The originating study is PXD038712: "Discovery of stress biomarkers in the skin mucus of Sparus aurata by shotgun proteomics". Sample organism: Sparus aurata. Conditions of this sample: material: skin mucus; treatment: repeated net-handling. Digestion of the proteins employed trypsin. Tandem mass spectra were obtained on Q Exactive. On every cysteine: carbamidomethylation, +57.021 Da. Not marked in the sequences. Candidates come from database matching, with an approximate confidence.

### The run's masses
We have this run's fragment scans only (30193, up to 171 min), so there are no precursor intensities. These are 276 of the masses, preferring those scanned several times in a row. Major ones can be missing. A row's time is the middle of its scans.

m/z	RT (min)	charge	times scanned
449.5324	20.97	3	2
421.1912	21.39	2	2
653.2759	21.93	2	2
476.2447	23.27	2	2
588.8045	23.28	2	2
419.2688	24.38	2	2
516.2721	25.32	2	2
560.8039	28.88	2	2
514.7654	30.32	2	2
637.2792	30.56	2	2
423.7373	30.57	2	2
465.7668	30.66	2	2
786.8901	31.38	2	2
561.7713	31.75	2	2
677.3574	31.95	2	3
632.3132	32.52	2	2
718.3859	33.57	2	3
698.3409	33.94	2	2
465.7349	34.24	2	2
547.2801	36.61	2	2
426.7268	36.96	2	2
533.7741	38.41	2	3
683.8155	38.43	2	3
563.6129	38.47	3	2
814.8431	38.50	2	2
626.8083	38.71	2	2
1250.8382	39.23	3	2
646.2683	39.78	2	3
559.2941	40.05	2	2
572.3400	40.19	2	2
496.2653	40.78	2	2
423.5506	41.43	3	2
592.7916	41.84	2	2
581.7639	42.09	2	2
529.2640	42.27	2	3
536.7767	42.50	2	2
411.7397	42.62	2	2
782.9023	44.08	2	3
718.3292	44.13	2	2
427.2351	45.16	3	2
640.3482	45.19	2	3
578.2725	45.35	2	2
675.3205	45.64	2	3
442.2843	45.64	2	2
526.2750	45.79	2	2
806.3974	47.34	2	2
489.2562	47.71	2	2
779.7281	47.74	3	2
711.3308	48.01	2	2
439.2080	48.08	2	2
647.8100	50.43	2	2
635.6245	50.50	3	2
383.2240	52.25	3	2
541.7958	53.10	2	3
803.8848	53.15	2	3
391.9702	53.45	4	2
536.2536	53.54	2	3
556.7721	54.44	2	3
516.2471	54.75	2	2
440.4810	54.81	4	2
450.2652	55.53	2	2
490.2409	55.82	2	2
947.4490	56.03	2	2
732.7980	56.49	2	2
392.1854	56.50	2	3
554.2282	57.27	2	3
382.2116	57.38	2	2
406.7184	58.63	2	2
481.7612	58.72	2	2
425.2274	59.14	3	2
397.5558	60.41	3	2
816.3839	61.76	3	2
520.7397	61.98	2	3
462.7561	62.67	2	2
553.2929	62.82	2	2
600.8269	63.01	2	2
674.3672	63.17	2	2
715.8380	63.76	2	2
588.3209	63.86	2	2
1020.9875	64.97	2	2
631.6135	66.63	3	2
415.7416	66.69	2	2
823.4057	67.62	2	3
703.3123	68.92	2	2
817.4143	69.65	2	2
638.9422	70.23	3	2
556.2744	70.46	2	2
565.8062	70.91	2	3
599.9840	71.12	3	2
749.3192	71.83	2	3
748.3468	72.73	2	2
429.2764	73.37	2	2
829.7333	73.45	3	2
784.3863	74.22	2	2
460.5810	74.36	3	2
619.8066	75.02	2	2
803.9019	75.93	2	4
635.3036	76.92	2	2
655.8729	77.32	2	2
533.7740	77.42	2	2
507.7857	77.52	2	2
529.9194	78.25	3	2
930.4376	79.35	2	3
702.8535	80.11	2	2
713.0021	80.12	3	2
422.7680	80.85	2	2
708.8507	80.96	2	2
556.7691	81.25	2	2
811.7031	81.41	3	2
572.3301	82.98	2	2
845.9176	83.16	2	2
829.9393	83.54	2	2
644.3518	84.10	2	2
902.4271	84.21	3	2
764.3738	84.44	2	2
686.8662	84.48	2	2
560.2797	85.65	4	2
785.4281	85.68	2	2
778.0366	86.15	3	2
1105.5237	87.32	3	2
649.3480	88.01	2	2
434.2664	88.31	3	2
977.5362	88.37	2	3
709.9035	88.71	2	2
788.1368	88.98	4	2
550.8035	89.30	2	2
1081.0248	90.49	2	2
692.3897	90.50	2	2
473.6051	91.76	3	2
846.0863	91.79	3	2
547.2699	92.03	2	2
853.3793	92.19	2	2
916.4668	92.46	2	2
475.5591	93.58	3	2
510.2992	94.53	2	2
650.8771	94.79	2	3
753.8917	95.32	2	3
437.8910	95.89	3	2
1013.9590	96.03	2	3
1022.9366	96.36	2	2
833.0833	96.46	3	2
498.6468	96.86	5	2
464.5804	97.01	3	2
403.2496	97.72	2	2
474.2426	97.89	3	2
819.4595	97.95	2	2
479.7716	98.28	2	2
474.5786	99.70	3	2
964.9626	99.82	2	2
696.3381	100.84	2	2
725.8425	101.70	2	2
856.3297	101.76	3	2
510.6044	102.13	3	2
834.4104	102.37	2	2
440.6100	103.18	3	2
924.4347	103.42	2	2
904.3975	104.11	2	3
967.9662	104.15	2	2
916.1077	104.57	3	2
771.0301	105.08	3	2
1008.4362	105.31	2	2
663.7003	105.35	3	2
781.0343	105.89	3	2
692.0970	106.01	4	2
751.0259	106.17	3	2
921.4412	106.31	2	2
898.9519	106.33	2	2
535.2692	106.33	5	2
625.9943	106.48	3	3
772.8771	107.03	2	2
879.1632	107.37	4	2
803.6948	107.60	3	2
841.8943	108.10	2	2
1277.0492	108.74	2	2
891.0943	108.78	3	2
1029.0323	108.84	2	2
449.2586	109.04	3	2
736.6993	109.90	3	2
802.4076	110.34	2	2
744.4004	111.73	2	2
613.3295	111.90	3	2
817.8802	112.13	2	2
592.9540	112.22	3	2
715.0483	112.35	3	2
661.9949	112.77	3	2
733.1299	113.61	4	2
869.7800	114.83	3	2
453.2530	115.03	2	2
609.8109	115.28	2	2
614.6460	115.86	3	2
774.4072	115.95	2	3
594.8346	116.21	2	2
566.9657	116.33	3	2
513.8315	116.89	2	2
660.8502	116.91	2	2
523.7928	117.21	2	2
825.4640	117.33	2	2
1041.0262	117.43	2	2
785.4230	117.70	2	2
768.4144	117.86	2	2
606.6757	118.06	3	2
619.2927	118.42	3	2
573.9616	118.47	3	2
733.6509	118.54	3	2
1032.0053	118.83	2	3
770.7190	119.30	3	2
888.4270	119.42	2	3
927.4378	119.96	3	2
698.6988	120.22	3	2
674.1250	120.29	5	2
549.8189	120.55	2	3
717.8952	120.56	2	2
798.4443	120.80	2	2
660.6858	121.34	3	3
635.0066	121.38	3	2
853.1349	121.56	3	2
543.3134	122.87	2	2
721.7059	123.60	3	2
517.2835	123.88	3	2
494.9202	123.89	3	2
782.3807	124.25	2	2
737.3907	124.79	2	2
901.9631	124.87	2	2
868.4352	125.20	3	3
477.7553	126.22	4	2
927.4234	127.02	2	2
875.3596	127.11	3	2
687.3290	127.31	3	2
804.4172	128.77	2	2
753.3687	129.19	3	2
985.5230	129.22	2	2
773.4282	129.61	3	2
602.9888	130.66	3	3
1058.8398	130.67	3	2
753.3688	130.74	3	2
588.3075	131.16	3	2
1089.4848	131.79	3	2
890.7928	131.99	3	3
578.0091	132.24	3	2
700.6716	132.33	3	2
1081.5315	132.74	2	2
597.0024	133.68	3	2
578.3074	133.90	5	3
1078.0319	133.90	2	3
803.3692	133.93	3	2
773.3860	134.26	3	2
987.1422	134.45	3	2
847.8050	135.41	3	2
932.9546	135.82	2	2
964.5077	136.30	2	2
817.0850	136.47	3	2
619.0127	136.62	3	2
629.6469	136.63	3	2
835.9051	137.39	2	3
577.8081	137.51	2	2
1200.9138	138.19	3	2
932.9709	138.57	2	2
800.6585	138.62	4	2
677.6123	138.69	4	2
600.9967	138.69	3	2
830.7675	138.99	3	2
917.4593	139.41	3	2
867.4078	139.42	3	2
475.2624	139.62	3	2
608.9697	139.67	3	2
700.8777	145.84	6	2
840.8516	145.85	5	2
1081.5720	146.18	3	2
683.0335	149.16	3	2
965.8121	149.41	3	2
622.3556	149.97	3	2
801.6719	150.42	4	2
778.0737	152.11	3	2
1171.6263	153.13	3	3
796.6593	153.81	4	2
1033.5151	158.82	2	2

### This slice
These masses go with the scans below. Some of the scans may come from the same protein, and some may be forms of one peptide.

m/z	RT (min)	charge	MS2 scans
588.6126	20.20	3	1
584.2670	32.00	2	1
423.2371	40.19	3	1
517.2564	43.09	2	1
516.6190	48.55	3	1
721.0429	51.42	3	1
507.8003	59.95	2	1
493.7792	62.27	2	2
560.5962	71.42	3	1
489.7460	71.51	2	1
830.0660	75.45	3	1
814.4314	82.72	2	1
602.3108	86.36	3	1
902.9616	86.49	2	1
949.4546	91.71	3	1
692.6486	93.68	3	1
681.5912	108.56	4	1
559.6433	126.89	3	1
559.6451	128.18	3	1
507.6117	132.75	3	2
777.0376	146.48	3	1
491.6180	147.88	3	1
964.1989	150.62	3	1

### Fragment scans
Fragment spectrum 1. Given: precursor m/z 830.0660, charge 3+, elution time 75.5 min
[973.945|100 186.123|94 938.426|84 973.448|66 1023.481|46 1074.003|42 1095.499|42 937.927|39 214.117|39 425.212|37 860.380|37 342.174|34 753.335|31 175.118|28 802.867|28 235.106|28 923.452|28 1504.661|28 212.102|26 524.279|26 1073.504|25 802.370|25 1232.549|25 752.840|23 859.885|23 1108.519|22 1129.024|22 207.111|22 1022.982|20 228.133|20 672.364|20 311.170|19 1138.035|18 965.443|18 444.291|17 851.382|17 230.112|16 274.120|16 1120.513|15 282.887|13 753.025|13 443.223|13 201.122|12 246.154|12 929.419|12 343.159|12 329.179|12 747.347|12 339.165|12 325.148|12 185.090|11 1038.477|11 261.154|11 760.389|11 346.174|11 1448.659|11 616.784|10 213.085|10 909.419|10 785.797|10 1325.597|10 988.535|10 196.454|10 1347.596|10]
Assignment: NVQTVAGVDVGTNHGDYSNDVVAR at M+1
Match probability: 60%
Alternatives: NVQTVAGVDVGTN[+0.9840]HGDYSNDVVAR (25%); anything else (15%)
Peak annotations (best match): 175.118 is y1, 186.123 is a2, 201.122 is int TV, 212.102 is int QT-H2O, 214.117 is b2, 228.133 is int VQ, 230.112 is int QT, 246.154 is y2, 311.170 is int VQT-H2O, 325.148 is b3-NH3, 329.179 is int VQT, 342.174 is b3, 343.159 is int AGVD, 425.212 is b4-H2O, 443.223 is b4, 444.291 is y4, 524.279 is b5-H2O, 616.784 is y11^2+, 752.840 is y14^2+, 753.335 is y14^2+ isotope, 760.389 is y7, 802.370 is y15^2+, 802.867 is y15^2+ isotope, 859.885 is y16^2+, 860.380 is y16^2+ isotope, 909.419 is y17^2+, 923.452 is y8, 929.419 is y18-NH3^2+, 937.927 is y18^2+, 938.426 is y18^2+ isotope, 973.448 is y19^2+, 973.945 is y19^2+ isotope, 1022.982 is y20^2+, 1023.481 is y20^2+ isotope, 1038.477 is y9, 1073.504 is y21^2+, 1074.003 is y21^2+ isotope, 1095.499 is y10, 1129.024 is y22-NH3^2+, 1232.549 is y11, 1504.661 is y14

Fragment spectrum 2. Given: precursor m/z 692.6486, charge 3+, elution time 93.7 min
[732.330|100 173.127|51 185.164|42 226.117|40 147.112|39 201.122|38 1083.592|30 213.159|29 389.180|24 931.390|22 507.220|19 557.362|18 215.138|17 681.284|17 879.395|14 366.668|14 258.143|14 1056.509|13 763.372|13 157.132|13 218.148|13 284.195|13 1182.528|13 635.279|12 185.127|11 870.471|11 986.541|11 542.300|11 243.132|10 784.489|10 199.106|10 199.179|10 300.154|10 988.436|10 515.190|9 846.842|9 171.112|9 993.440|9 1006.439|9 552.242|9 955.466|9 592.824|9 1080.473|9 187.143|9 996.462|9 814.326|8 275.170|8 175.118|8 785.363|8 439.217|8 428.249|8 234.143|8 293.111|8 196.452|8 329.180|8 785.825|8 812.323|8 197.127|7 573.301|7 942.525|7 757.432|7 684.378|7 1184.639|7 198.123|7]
Assignment: IAPQYYEMSNFPQCEAK
Match probability: 90%
Peak annotations: 147.112 is y1, 157.132 is a2, 185.127 is b2, 201.122 is y2-NH3, 218.148 is y2, 329.180 is y3-H2O, 366.668 is y6^2+, 389.180 is int PQY, 507.220 is y4, 515.190 is int PQCE, 552.242 is int PQYY, 573.301 is b5, 635.279 is y5, 681.284 is int PQYYE, 732.330 is y6, 812.323 is int PQYYEM, 879.395 is y7, 993.440 is y8, 1080.473 is y9

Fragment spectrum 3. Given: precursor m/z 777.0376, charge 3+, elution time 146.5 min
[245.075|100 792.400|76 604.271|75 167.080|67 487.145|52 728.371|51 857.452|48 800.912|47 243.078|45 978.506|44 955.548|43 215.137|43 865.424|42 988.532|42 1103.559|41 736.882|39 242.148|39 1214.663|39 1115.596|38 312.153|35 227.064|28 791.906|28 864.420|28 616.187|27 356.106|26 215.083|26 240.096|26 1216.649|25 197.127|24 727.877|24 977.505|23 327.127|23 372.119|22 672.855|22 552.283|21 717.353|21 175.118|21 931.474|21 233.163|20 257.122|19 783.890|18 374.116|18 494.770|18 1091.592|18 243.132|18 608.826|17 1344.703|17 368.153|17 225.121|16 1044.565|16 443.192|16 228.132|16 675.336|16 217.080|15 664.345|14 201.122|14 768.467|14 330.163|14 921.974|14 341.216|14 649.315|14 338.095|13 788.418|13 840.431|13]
Assignment: [-17.0265]-QMEDELQQQIDSLLRDQEK
Match probability: 99%
Peak annotations: 201.122 is int SL, 215.083 is a2, 215.137 is int EL-CO, 217.080 is int ED-CO, 225.121 is int EL-H2O, 227.064 is int ED-H2O, 242.148 is int LQ, 243.078 is b2, 243.132 is int EL, 245.075 is int ED, 257.122 is int QQ, 356.106 is int EDE-H2O, 372.119 is b3, 374.116 is int EDE, 487.145 is b4, 494.770 is y8^2+, 552.283 is y9^2+, 608.826 is y10^2+, 616.187 is b5, 664.345 is y11-NH3^2+, 672.855 is y11^2+, 675.336 is y5, 727.877 is y12-H2O^2+, 728.371 is y12-NH3^2+, 736.882 is y12^2+, 788.418 is y6, 791.906 is y13-H2O^2+, 792.400 is y13-NH3^2+, 800.912 is y13^2+, 857.452 is y14^2+, 921.974 is y15^2+, 988.532 is y8, 1103.559 is y9, 1216.649 is y10, 1344.703 is y11

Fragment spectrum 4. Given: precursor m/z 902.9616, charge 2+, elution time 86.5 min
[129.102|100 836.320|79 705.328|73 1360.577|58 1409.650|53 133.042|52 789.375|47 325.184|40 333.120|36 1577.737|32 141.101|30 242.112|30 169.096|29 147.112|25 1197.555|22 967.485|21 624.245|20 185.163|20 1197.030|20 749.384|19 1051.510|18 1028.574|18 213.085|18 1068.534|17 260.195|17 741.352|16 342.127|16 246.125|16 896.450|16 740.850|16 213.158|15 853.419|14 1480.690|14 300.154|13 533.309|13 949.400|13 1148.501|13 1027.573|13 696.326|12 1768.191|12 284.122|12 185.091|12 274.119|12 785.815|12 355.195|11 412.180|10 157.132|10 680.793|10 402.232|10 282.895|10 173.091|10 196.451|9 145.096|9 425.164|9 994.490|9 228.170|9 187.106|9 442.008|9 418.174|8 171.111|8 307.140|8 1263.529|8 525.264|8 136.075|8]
Assignment: VKPAPDETAFSECLLK
Match probability: 99%
Peak annotations: 129.102 is y1-H2O, 133.042 is Imm-C(cam), 147.112 is y1, 228.170 is b2, 260.195 is y2, 284.122 is int APD, 342.127 is int PDE, 533.309 is y4, 696.326 is y12-H2O^2+, 705.328 is y12^2+, 740.850 is y13^2+, 741.352 is y13^2+ isotope, 749.384 is y6, 789.375 is y14^2+, 853.419 is y15^2+, 896.450 is y7, 967.485 is y8, 1051.510 is y9-NH3, 1068.534 is y9, 1409.650 is y12, 1480.690 is y13, 1577.737 is y14
Probably mixed in: TACLPDAQLPDGMECK/2 at m/z 903.39, with 173.091 is b2, 307.140 is y2, 333.120 is b3, 624.245 is y5, 836.320 is y7, 949.400 is y8, 1148.501 is y10, 1263.529 is y11, 1360.577 is y12

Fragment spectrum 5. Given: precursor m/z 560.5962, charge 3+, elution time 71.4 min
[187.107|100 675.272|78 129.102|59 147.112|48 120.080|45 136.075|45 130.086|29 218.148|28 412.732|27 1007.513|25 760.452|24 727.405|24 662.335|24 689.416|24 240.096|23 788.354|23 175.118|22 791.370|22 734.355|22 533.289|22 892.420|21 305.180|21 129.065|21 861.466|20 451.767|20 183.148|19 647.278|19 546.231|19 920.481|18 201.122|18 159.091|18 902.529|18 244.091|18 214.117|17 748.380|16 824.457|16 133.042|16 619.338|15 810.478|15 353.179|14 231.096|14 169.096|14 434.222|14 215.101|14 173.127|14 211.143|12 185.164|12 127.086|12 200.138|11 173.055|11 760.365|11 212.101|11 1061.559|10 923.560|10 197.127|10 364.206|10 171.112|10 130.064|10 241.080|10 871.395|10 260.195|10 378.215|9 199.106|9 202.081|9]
Assignment: RMEEELTEEVESAK
Match probability: 99%
Peak annotations: 129.102 is y1-H2O, 130.086 is y1-NH3, 147.112 is y1, 200.138 is y2-H2O, 201.122 is y2-NH3, 218.148 is y2, 305.180 is y3, 434.222 is y4, 533.289 is y5, 546.231 is b4, 647.278 is a5, 662.335 is y6, 675.272 is b5, 760.365 is a6, 788.354 is b6, 791.370 is y7, 871.395 is b7-H2O, 892.420 is y8

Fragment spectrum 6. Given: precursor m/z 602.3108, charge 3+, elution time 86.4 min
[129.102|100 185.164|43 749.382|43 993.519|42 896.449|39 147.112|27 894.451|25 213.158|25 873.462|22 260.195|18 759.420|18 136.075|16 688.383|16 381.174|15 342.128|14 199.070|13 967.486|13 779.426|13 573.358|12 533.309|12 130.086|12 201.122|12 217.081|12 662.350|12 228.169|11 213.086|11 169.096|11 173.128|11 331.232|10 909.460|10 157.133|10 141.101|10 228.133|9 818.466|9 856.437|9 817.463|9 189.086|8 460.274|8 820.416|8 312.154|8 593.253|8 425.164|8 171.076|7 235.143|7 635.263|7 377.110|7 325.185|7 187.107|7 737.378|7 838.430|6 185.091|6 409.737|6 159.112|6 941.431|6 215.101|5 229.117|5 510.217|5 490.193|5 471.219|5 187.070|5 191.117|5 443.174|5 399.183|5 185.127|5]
Same neutral mass as scan 4, at another charge and at about the same time. The peaks in common include scan 4's b2, y1, y2, y4, y6, y7 and y8.
Assignment: VKPAPDETAFSECLLK
Match probability: 99%
Peak annotations: 129.102 is y1-H2O, 130.086 is y1-NH3, 147.112 is y1, 228.169 is b2, 260.195 is y2, 342.128 is int PDE, 377.110 is int SEC, 381.174 is int PAPD, 443.174 is int PDET, 490.193 is int SECL, 510.217 is int PAPDE, 533.309 is y4, 662.350 is y5, 737.378 is b7, 749.382 is y6, 820.416 is b8-H2O, 838.430 is b8, 896.449 is y7, 909.460 is b9, 967.486 is y8
Probably mixed in: ESLNADLEALK/2 at m/z 601.82, with 217.081 is b2, 331.232 is y3, 460.274 is y4, 573.358 is y5, 688.383 is y6, 759.420 is y7, 873.462 is y8

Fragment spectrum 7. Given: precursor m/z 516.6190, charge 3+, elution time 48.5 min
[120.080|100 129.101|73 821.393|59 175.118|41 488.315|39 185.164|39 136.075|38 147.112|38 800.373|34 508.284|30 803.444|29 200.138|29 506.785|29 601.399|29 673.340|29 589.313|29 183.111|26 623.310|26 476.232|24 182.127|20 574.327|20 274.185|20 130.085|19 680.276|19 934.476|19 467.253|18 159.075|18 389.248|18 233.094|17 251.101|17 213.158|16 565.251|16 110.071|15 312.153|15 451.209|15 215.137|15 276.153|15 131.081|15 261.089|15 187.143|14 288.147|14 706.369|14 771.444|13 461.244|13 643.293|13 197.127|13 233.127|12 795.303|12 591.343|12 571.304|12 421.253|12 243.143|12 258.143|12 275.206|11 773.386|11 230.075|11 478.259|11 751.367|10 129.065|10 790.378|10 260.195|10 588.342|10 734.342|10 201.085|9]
Assignment: KAELENDFIVNKK
Match probability: 99%
Peak annotations: 120.080 is Imm-F, 129.101 is y1-H2O, 130.085 is y1-NH3, 147.112 is y1, 182.127 is b2-H2O, 183.111 is b2-NH3, 200.138 is b2, 275.206 is y2, 312.153 is b3-NH3, 389.248 is y3, 488.315 is y4, 571.304 is b5, 601.399 is y5, 800.373 is b7
Probably mixed in: VLDDLTTTR/2 at m/z 517.28, with 175.118 is y1, 213.158 is b2, 478.259 is y4, 591.343 is y5, 706.369 is y6, 821.393 is y7, 934.476 is y8

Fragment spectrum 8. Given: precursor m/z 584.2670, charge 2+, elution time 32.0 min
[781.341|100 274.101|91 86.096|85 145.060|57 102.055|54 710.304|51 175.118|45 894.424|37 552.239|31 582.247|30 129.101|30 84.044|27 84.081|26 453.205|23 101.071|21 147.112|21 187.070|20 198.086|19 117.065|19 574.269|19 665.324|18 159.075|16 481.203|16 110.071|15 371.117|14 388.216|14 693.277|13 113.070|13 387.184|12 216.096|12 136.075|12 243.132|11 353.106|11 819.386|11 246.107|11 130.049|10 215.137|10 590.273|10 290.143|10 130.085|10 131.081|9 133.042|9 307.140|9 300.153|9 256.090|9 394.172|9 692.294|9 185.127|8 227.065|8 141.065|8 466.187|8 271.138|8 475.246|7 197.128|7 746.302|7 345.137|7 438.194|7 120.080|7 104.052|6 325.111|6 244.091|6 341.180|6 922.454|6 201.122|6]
Assignment: SGELAQEYDR
Match probability: 99%
Peak annotations: 84.044 is Imm-E-H2O, 86.096 is Imm-L/I, 101.071 is Imm-Q, 102.055 is Imm-E, 117.065 is a2, 136.075 is Imm-Y, 145.060 is b2, 175.118 is y1, 185.127 is int LA, 187.070 is int GE, 215.137 is int EL-CO, 243.132 is int EL, 246.107 is a3, 256.090 is b3-H2O, 274.101 is b3, 290.143 is y2, 300.153 is int GEL, 387.184 is b4, 453.205 is y3, 582.247 is y4, 692.294 is y5-H2O, 693.277 is y5-NH3, 710.304 is y5, 781.341 is y6, 894.424 is y7
Probably mixed in: GTGMDIDSPSGK/2 at m/z 582.76, with 147.112 is y1, 159.075 is b2, 216.096 is b3, 388.216 is y4, 475.246 is y5, 590.273 is y6

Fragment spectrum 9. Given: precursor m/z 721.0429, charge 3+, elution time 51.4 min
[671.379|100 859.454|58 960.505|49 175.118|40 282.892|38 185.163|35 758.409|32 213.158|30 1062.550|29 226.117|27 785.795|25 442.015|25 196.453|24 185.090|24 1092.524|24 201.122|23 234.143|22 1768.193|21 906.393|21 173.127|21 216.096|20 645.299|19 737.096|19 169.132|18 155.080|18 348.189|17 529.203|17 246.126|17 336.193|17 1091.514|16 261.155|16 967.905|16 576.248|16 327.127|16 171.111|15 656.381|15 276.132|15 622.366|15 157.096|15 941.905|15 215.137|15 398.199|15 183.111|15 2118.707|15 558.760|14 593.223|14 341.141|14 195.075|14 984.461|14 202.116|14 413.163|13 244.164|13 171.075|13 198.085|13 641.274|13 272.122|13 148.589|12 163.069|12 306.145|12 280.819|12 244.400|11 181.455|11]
Assignment: VINTSAAGPSTTTTTSPSQAIR
Match probability: 90%
Peak annotations: 175.118 is y1, 185.163 is a2, 213.158 is b2, 226.117 is int AGP, 272.122 is int SPS, 336.193 is y6^2+, 671.379 is y6, 758.409 is y7, 859.454 is y8, 960.505 is y9

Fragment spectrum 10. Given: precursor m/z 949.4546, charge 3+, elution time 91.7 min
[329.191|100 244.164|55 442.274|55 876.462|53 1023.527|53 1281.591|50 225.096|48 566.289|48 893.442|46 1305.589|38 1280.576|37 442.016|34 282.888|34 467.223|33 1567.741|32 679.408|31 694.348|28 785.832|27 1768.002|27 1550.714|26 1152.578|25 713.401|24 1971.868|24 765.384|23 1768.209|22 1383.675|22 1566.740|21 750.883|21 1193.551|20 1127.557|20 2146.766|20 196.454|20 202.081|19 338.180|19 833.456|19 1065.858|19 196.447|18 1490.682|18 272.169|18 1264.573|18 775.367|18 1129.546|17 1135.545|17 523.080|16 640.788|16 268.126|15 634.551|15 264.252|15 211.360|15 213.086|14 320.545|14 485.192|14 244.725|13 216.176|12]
Assignment: SHLEVQAQGENSPSTEEFYNR[+0.9840]IGPR
Match probability: 99%
Peak annotations: 202.081 is int NS, 225.096 is b2, 272.169 is y2, 329.191 is y3, 338.180 is b3, 442.274 is y4, 467.223 is b4, 566.289 is b5, 640.788 is b12^2+, 694.348 is b6, 713.401 is y6, 765.384 is b7, 775.367 is y13-NH3^2+, 876.462 is y7, 893.442 is b8, 1023.527 is y8, 1135.545 is y9-NH3, 1152.578 is y9, 1193.551 is b11, 1280.576 is b12, 1566.740 is y13, 1567.741 is y13 isotope

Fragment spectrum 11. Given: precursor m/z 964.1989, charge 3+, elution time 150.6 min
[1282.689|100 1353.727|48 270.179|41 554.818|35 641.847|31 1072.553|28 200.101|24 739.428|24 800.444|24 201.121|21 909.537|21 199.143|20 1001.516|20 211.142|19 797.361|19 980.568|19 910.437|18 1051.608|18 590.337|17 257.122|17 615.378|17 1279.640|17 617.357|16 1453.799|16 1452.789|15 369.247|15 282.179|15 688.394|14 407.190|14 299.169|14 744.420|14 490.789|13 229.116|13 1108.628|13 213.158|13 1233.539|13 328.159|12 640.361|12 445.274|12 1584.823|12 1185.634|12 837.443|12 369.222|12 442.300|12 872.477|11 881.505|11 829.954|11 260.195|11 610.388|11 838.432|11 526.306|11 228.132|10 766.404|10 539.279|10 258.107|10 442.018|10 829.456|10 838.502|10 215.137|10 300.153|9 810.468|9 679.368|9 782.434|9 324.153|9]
Assignment: VVAVLQEVAAAGAQMVAPLAEQEGLNALK
Match probability: 99%
Peak annotations: 199.143 is b2, 200.101 is int AQ, 201.121 is int EV-CO, 211.142 is int PL, 213.158 is int VL, 228.132 is int LN, 229.116 is int EV, 257.122 is int GAQ, 258.107 is int QE, 260.195 is y2, 270.179 is b3, 282.179 is int APL, 299.169 is int LNA, 300.153 is int EVA, 328.159 is int AGAQ, 369.247 is b4, 445.274 is y4, 539.279 is int PLAEQ, 610.388 is b6, 615.378 is y6, 641.847 is y12^2+, 739.428 is b7, 744.420 is y7, 838.502 is b8, 872.477 is y8, 909.537 is b9, 980.568 is b10, 1001.516 is y9, 1051.608 is b11, 1072.553 is y10, 1108.628 is b12, 1185.634 is y11, 1282.689 is y12, 1353.727 is y13, 1452.789 is y14, 1453.799 is y14 isotope

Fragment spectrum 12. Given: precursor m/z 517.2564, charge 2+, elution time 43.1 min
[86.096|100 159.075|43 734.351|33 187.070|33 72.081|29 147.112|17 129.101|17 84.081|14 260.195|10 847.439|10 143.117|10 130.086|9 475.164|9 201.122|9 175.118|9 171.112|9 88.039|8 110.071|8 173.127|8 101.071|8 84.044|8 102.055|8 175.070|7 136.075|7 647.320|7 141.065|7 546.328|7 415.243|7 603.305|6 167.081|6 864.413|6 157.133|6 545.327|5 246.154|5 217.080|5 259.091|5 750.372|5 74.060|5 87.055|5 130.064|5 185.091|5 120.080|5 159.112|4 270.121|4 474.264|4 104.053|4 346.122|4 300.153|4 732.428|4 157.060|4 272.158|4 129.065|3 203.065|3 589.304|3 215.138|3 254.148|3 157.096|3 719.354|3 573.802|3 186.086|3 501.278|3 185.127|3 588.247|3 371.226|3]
Assignment: DALSEEEIK
Match probability: 99%
Peak annotations: 84.044 is Imm-E-H2O, 84.081 is Imm-K-NH3, 86.096 is Imm-L/I, 88.039 is a1, 102.055 is Imm-E, 129.101 is y1-H2O, 130.086 is y1-NH3, 147.112 is y1, 157.133 is int AL-CO, 159.075 is a2, 173.127 is int LS-CO, 185.127 is int AL, 187.070 is b2, 201.122 is int LS, 217.080 is int SE, 259.091 is int EE, 260.195 is y2, 272.158 is a3, 300.153 is b3, 346.122 is int SEE, 371.226 is y3-H2O, 475.164 is int SEEE, 647.320 is y5, 734.351 is y6, 847.439 is y7

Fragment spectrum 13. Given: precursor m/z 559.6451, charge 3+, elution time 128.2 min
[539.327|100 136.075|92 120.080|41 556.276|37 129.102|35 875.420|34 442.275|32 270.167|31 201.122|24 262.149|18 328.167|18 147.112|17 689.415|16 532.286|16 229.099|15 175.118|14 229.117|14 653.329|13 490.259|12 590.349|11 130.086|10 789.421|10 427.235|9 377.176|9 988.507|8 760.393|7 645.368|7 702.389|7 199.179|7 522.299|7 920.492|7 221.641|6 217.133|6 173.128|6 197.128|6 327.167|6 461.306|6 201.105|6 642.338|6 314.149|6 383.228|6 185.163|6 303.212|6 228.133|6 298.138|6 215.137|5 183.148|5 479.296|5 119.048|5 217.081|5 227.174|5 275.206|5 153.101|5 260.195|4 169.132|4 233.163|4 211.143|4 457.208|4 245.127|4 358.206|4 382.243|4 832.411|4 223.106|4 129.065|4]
Assignment: RFLDLDDIVESVKK
Match probability: 99%
Peak annotations: 120.080 is Imm-F, 129.102 is y1-H2O, 130.086 is y1-NH3, 147.112 is y1, 275.206 is y2, 461.306 is y4, 532.286 is b4, 590.349 is y5, 645.368 is b5, 689.415 is y6, 760.393 is b6, 875.420 is b7, 988.507 is b8

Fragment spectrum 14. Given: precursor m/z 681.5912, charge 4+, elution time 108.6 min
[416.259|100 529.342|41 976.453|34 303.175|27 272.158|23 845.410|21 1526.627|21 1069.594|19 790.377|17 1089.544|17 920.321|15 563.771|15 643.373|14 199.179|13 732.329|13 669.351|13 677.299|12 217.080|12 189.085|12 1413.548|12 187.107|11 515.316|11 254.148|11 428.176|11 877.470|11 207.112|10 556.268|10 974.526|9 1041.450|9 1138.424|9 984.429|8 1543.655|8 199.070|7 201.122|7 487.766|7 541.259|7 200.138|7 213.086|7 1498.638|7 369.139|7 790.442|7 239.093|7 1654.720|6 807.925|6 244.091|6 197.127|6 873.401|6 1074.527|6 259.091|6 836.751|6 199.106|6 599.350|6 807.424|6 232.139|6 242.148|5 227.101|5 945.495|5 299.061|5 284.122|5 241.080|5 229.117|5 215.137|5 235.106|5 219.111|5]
Assignment: DTDQYERDDFQIKPTDNLILAGR
Match probability: 90%
Peak annotations: 189.085 is a2, 199.070 is b2-H2O, 199.106 is int PT, 217.080 is b2, 232.139 is y2, 242.148 is int QI, 244.091 is int DQ, 303.175 is y3, 416.259 is y4, 428.176 is int PTDN, 529.342 is y5, 541.259 is int PTDNL, 599.350 is y11^2+, 732.329 is b18^3+, 984.429 is b16^2+, 1041.450 is b17^2+, 1069.594 is y10, 1138.424 is b9, 1413.548 is b11, 1498.638 is a12, 1526.627 is b12, 1654.720 is b13

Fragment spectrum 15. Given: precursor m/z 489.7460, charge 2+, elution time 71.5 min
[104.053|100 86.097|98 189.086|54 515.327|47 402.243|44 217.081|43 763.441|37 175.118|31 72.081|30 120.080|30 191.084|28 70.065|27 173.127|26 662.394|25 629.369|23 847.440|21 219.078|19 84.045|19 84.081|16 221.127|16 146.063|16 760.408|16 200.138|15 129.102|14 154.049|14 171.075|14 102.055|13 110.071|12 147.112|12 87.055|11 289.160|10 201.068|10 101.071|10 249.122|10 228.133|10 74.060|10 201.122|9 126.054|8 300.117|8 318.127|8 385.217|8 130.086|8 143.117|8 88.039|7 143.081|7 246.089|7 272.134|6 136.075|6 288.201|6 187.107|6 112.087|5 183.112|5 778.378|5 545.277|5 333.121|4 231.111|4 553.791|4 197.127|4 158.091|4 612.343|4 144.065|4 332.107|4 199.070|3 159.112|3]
Assignment: MSMNILNR
Match probability: 99%
Peak annotations: 86.097 is Imm-L/I, 87.055 is Imm-N, 104.053 is Imm-M, 112.087 is Imm-R-NH3, 158.091 is y1-NH3, 175.118 is y1, 191.084 is a2, 200.138 is int NI-CO, 201.068 is b2-H2O, 219.078 is b2, 228.133 is int NI, 246.089 is int MN, 272.134 is y2-NH3, 289.160 is y2, 332.107 is b3-H2O, 333.121 is int SMN, 385.217 is y3-NH3, 402.243 is y3, 515.327 is y4, 612.343 is y5-NH3, 629.369 is y5, 760.408 is y6, 847.440 is y7

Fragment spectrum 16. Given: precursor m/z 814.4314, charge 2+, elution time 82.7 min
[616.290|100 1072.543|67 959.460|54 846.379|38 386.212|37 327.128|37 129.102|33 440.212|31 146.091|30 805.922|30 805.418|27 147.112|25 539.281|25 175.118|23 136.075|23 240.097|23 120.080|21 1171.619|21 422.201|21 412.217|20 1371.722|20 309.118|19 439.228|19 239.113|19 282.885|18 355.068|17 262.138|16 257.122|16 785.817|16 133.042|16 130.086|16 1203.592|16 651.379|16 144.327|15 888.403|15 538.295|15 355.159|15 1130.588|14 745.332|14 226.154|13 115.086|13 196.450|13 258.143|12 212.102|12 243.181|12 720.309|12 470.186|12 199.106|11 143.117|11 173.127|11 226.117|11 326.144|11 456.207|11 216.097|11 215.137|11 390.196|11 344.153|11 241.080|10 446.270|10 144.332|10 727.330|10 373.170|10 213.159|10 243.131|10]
Assignment: QQSLVILTEPEQDK
Match probability: 99%
Peak annotations: 129.102 is y1-H2O, 130.086 is y1-NH3, 147.112 is y1, 213.159 is int LV, 215.137 is int LT, 216.097 is int QS, 239.113 is b2-H2O, 240.097 is b2-NH3, 257.122 is b2, 262.138 is y2, 326.144 is b3-H2O, 327.128 is b3-NH3, 344.153 is b3, 355.159 is int PEQ, 373.170 is y3-NH3, 390.196 is y3, 439.228 is b4-H2O, 440.212 is b4-NH3, 470.186 is int PEQD, 538.295 is b5-H2O, 539.281 is b5-NH3, 616.290 is y5, 651.379 is b6-H2O, 745.332 is y6, 805.418 is p-H2O^2+, 805.922 is p-H2O^2+ isotope, 846.379 is y7, 959.460 is y8, 1072.543 is y9, 1171.619 is y10, 1371.722 is y12

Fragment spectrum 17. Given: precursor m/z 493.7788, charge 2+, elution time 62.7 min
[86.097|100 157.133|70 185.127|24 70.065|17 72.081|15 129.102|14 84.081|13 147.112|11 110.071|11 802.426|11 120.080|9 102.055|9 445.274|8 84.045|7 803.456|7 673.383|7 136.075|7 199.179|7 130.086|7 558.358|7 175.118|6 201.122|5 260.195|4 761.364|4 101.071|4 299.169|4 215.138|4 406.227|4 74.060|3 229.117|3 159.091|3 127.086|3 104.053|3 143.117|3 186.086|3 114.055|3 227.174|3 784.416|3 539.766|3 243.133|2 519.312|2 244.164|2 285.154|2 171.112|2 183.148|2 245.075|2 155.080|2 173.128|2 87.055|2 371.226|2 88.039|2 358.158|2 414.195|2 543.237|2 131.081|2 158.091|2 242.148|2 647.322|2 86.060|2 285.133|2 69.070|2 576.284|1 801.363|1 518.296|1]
Assignment: ALEDIGQLK
Match probability: 99%
Peak annotations: 84.045 is Imm-E-H2O, 84.081 is Imm-K-NH3, 86.097 is Imm-L/I, 88.039 is Imm-D, 101.071 is Imm-Q, 102.055 is Imm-E, 129.102 is y1-H2O, 130.086 is y1-NH3, 143.117 is int IG-CO, 147.112 is y1, 157.133 is a2, 158.091 is int GQ-CO, 171.112 is int IG, 185.127 is b2, 186.086 is int GQ, 201.122 is int DI-CO, 215.138 is int LE-CO, 229.117 is int DI, 242.148 is int QL, 243.133 is int LE, 245.075 is int ED, 260.195 is y2, 299.169 is int IGQ, 358.158 is int LED, 371.226 is y3-NH3, 414.195 is int DIGQ, 445.274 is y4, 558.358 is y5, 673.383 is y6, 784.416 is y7-H2O, 802.426 is y7

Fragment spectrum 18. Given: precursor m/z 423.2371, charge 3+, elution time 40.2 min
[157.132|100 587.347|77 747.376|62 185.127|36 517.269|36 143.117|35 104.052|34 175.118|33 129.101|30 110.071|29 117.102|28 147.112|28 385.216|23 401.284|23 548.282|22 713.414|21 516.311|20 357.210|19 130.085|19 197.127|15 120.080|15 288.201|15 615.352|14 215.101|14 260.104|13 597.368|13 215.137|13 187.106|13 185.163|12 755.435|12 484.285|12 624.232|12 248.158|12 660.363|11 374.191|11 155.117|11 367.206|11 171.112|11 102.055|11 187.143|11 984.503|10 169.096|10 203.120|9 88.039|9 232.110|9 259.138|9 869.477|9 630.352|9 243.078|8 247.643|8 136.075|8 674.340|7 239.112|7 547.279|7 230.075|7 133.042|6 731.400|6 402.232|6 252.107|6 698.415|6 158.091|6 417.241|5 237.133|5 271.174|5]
Assignment: ALVDNGTLVHTK
Match probability: 99%
Peak annotations: 88.039 is Imm-D, 110.071 is Imm-H, 129.101 is y1-H2O, 130.085 is y1-NH3, 147.112 is y1, 157.132 is a2, 185.127 is b2, 248.158 is y2, 367.206 is y3-H2O, 385.216 is y3, 484.285 is y4, 597.368 is y5, 698.415 is y6, 755.435 is y7, 869.477 is y8, 984.503 is y9

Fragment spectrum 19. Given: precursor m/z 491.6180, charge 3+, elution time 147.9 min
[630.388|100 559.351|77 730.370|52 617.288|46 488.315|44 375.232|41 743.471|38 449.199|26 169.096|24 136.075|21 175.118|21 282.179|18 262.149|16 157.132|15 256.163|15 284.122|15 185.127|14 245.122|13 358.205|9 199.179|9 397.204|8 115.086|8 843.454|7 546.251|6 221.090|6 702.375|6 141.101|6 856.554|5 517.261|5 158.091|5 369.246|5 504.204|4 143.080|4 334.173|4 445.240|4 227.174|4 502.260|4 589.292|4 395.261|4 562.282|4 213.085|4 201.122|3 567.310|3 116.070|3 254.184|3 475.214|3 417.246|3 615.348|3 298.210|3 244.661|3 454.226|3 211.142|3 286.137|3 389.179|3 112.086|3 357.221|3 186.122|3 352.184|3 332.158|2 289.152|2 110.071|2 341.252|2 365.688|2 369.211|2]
Assignment: YGIDPAIIAAIISR
Match probability: 90%
Peak annotations: 112.086 is Imm-R-NH3, 115.086 is int AA-CO, 136.075 is Imm-Y, 141.101 is int PA-CO, 143.080 is int AA, 157.132 is int AI-CO, 158.091 is y1-NH3, 169.096 is int PA, 175.118 is y1, 185.127 is int AI, 199.179 is int II-CO, 201.122 is int IS, 213.085 is int DP, 221.090 is b2, 227.174 is int II, 244.661 is y4^2+, 245.122 is y2-NH3, 256.163 is int IAA, 262.149 is y2, 282.179 is int PAI, 284.122 is int DPA, 286.137 is int GID, 298.210 is int AII, 334.173 is b3, 357.221 is y3-H2O, 358.205 is y3-NH3, 369.246 is int AIIA, 375.232 is y3, 395.261 is int PAII, 397.204 is int IDPA, 449.199 is b4, 488.315 is y4, 546.251 is b5, 559.351 is y5, 589.292 is a6, 617.288 is b6, 630.388 is y6, 702.375 is a7, 730.370 is b7, 743.471 is y7, 843.454 is b8, 856.554 is y8

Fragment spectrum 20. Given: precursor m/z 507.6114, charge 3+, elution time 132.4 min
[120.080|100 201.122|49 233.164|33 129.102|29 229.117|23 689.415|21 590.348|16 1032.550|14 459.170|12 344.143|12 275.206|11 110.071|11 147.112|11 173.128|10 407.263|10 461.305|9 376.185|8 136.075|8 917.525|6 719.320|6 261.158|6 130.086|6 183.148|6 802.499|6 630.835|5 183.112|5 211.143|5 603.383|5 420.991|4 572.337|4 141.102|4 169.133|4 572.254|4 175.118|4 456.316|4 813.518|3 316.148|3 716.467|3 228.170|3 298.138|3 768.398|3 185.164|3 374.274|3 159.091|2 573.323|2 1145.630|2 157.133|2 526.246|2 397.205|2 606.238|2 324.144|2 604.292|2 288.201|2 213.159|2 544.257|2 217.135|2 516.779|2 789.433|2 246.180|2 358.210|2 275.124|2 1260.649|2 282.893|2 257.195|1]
Compared with scan 13, the neutral mass is about 156.10 Da lighter. Shared peaks include scan 13's y1, y2, y4, y5 and y6. Moved by the same mass: that scan's b4 to 376.185 (b3 here), b6 to 604.292 (b5 here), b7 to 719.320 (b6 here).
Assignment: FLDLDDIVESVKK
Match probability: 99%
Peak annotations: 120.080 is Imm-F, 129.102 is y1-H2O, 130.086 is y1-NH3, 147.112 is y1, 185.164 is int IV-CO, 201.122 is int LD-CO, 213.159 is int IV, 228.170 is int VK, 229.117 is int LD, 233.164 is a2, 257.195 is y2-H2O, 261.158 is b2, 275.206 is y2, 298.138 is int VES-H2O, 316.148 is int VES, 344.143 is int DLD, 374.274 is y3, 376.185 is b3, 459.170 is int DLDD, 461.305 is y4, 516.779 is y9^2+, 572.337 is y5-H2O, 573.323 is y10^2+, 590.348 is y5, 604.292 is b5, 630.835 is y11^2+, 689.415 is y6, 719.320 is b6, 802.499 is y7, 917.525 is y8, 1032.550 is y9, 1145.630 is y10

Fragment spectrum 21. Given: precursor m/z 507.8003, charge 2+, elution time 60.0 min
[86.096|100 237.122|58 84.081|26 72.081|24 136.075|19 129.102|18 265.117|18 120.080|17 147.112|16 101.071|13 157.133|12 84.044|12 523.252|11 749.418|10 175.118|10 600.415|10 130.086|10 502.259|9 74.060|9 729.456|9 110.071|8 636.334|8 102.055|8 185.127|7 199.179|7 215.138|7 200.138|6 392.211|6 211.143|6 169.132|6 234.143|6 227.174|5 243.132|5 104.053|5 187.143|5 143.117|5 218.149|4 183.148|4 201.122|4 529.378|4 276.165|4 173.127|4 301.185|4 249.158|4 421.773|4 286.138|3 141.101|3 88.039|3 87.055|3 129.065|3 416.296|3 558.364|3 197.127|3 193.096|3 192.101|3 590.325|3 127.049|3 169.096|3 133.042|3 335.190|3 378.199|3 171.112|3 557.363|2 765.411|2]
Assignment: GDLEALIRK
Match probability: 99%
Peak annotations: 84.044 is Imm-E-H2O, 84.081 is Imm-K-NH3, 86.096 is Imm-L/I, 88.039 is Imm-D, 102.055 is Imm-E, 129.102 is y1-H2O, 130.086 is y1-NH3, 147.112 is y1, 286.138 is b3, 416.296 is y3, 421.773 is y7^2+, 529.378 is y4, 600.415 is y5, 729.456 is y6

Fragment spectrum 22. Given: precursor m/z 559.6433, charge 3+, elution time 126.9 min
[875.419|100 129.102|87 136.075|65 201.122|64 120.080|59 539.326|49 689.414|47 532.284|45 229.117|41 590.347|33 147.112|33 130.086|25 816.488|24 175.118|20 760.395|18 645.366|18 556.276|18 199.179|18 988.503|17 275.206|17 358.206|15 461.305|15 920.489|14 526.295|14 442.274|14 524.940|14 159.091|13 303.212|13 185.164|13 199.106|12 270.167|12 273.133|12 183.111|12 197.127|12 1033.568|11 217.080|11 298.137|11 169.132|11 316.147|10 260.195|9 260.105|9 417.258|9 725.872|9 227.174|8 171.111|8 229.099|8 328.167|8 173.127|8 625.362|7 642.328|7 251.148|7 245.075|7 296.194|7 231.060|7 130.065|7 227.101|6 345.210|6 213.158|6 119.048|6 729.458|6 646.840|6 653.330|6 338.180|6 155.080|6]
Same precursor as scan 13. Shared peaks include scan 13's b6, b7, b8, y1, y2, y4, y5 and y6.
Assignment: RFLDLDDIVESVKK
Match probability: 99%
Peak annotations: 120.080 is Imm-F, 129.102 is y1-H2O, 130.086 is y1-NH3, 147.112 is y1, 275.206 is y2, 298.137 is int VES-H2O, 316.147 is int VES, 345.210 is y6^2+, 417.258 is b3, 461.305 is y4, 532.284 is b4, 590.347 is y5, 645.366 is b5, 689.414 is y6, 760.395 is b6, 875.419 is b7, 988.503 is b8

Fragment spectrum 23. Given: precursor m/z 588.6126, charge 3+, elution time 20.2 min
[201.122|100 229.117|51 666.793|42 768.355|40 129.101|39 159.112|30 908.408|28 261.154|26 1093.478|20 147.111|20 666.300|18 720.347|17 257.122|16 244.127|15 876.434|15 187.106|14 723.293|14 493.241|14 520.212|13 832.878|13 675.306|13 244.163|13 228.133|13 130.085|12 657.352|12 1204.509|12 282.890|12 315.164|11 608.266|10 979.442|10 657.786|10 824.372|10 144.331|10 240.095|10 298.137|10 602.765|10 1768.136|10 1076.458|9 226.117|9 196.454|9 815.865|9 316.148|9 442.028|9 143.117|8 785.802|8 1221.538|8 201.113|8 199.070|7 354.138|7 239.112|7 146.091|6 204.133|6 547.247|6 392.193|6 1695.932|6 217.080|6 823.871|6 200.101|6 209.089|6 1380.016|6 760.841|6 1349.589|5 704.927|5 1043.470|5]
Assignment: VESVQQNAGKDDTMNK
Match probability: 99%
Peak annotations: 129.101 is y1-H2O, 130.085 is y1-NH3, 147.111 is y1, 159.112 is int SV-CO, 187.106 is int SV, 199.070 is int ES-H2O, 201.122 is a2, 217.080 is int ES, 228.133 is int VQ, 229.117 is b2, 244.127 is y2-NH3, 257.122 is int QQ, 261.154 is y2, 298.137 is b3-H2O, 315.164 is int SVQ, 316.148 is b3, 392.193 is y3, 493.241 is y4, 547.247 is y10^2+, 602.765 is y11-NH3^2+, 608.266 is y5, 666.300 is y12-H2O^2+, 666.793 is y12-NH3^2+, 675.306 is y12^2+, 723.293 is y6, 768.355 is y14^2+, 823.871 is y15-H2O^2+, 824.372 is y15-H2O^2+ isotope, 832.878 is y15^2+, 908.408 is y8, 979.442 is y9, 1076.458 is y10-NH3, 1093.478 is y10, 1204.509 is y11-NH3, 1221.538 is y11, 1349.589 is y12

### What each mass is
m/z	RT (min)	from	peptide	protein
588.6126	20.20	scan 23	VESVQQNAGKDDTMNK	Uncharacterized protein (A0A671YKG0)
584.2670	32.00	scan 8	SGELAQEYDR	SMC1A
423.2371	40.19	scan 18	ALVDNGTLVHTK	Histone H1 (A0A671VCQ7)
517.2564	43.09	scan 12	DALSEEEIK	SMC1A
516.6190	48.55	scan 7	KAELENDFIVNKK	Keratin, type II cytoskeletal 8 (A0A671WU88) (or a close relative)
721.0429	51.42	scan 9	VINTSAAGPSTTTTTSPSQAIR	CHD8
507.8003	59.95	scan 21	GDLEALIRK	Keratin, type II cytoskeletal 8 (A0A671WU88) (or a close relative)
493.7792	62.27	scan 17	ALEDIGQLK	Keratin, type II cytoskeletal 8 (A0A671WU88) (or a close relative)
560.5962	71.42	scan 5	RMEEELTEEVESAK	SMC1A
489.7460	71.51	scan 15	MSMNILNR	DDX19B
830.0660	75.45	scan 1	NVQTVAGVDVGTNHGDYSNDVVAR at M+1 (uncertain)	lys
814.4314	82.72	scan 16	QQSLVILTEPEQDK	KRT222 (or a close relative)
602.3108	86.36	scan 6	VKPAPDETAFSECLLK	ILF2
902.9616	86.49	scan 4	VKPAPDETAFSECLLK	ILF2
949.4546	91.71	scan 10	SHLEVQAQGENSPSTEEFYNR[+0.9840]IGPR	Uncharacterized protein (A0A671YKG0)
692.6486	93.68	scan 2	IAPQYYEMSNFPQCEAK	DHX15
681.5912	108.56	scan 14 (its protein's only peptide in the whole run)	DTDQYERDDFQIKPTDNLILAGR	PWP1 (rests on one peptide)
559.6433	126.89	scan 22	RFLDLDDIVESVKK	Keratin, type II cytoskeletal 8 (A0A671WU88) (or a close relative)
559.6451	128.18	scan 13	RFLDLDDIVESVKK	Keratin, type II cytoskeletal 8 (A0A671WU88) (or a close relative)
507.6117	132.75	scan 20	FLDLDDIVESVKK	Keratin, type II cytoskeletal 8 (A0A671WU88) (or a close relative)
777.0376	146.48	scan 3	[-17.0265]-QMEDELQQQIDSLLRDQEK	Keratin, type II cytoskeletal 8 (A0A671WU88) (or a close relative)
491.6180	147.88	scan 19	YGIDPAIIAAIISR	lys
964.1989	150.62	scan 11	VVAVLQEVAAAGAQMVAPLAEQEGLNALK	DCTN1

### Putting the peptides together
- Scans 1 and 19: 2 peptides of Lysozyme g (lys, B2RFG5). These scans cover residues 57-70 and 155-178 of its 188 residues.
- Scans 3, 7, 13, 17, 20, 21 and 22: 6 peptides of Keratin, type II cytoskeletal 8 (LOC115577207, A0A671WU88). These scans cover residues 88-106, 132-144, 198-211, 265-273 and 295-303 of its 434 residues.
- Scans 5, 8 and 12: 3 peptides of Structural maintenance of chromosomes protein (SMC1A, A0A671XB76). These scans cover residues 161-170, 454-467 and 991-999 of its 1231 residues.
- Scans 10 and 23: 2 peptides of Uncharacterized protein (A0A671YKG0). These scans cover residues 155-179 and 693-708 of its 743 residues.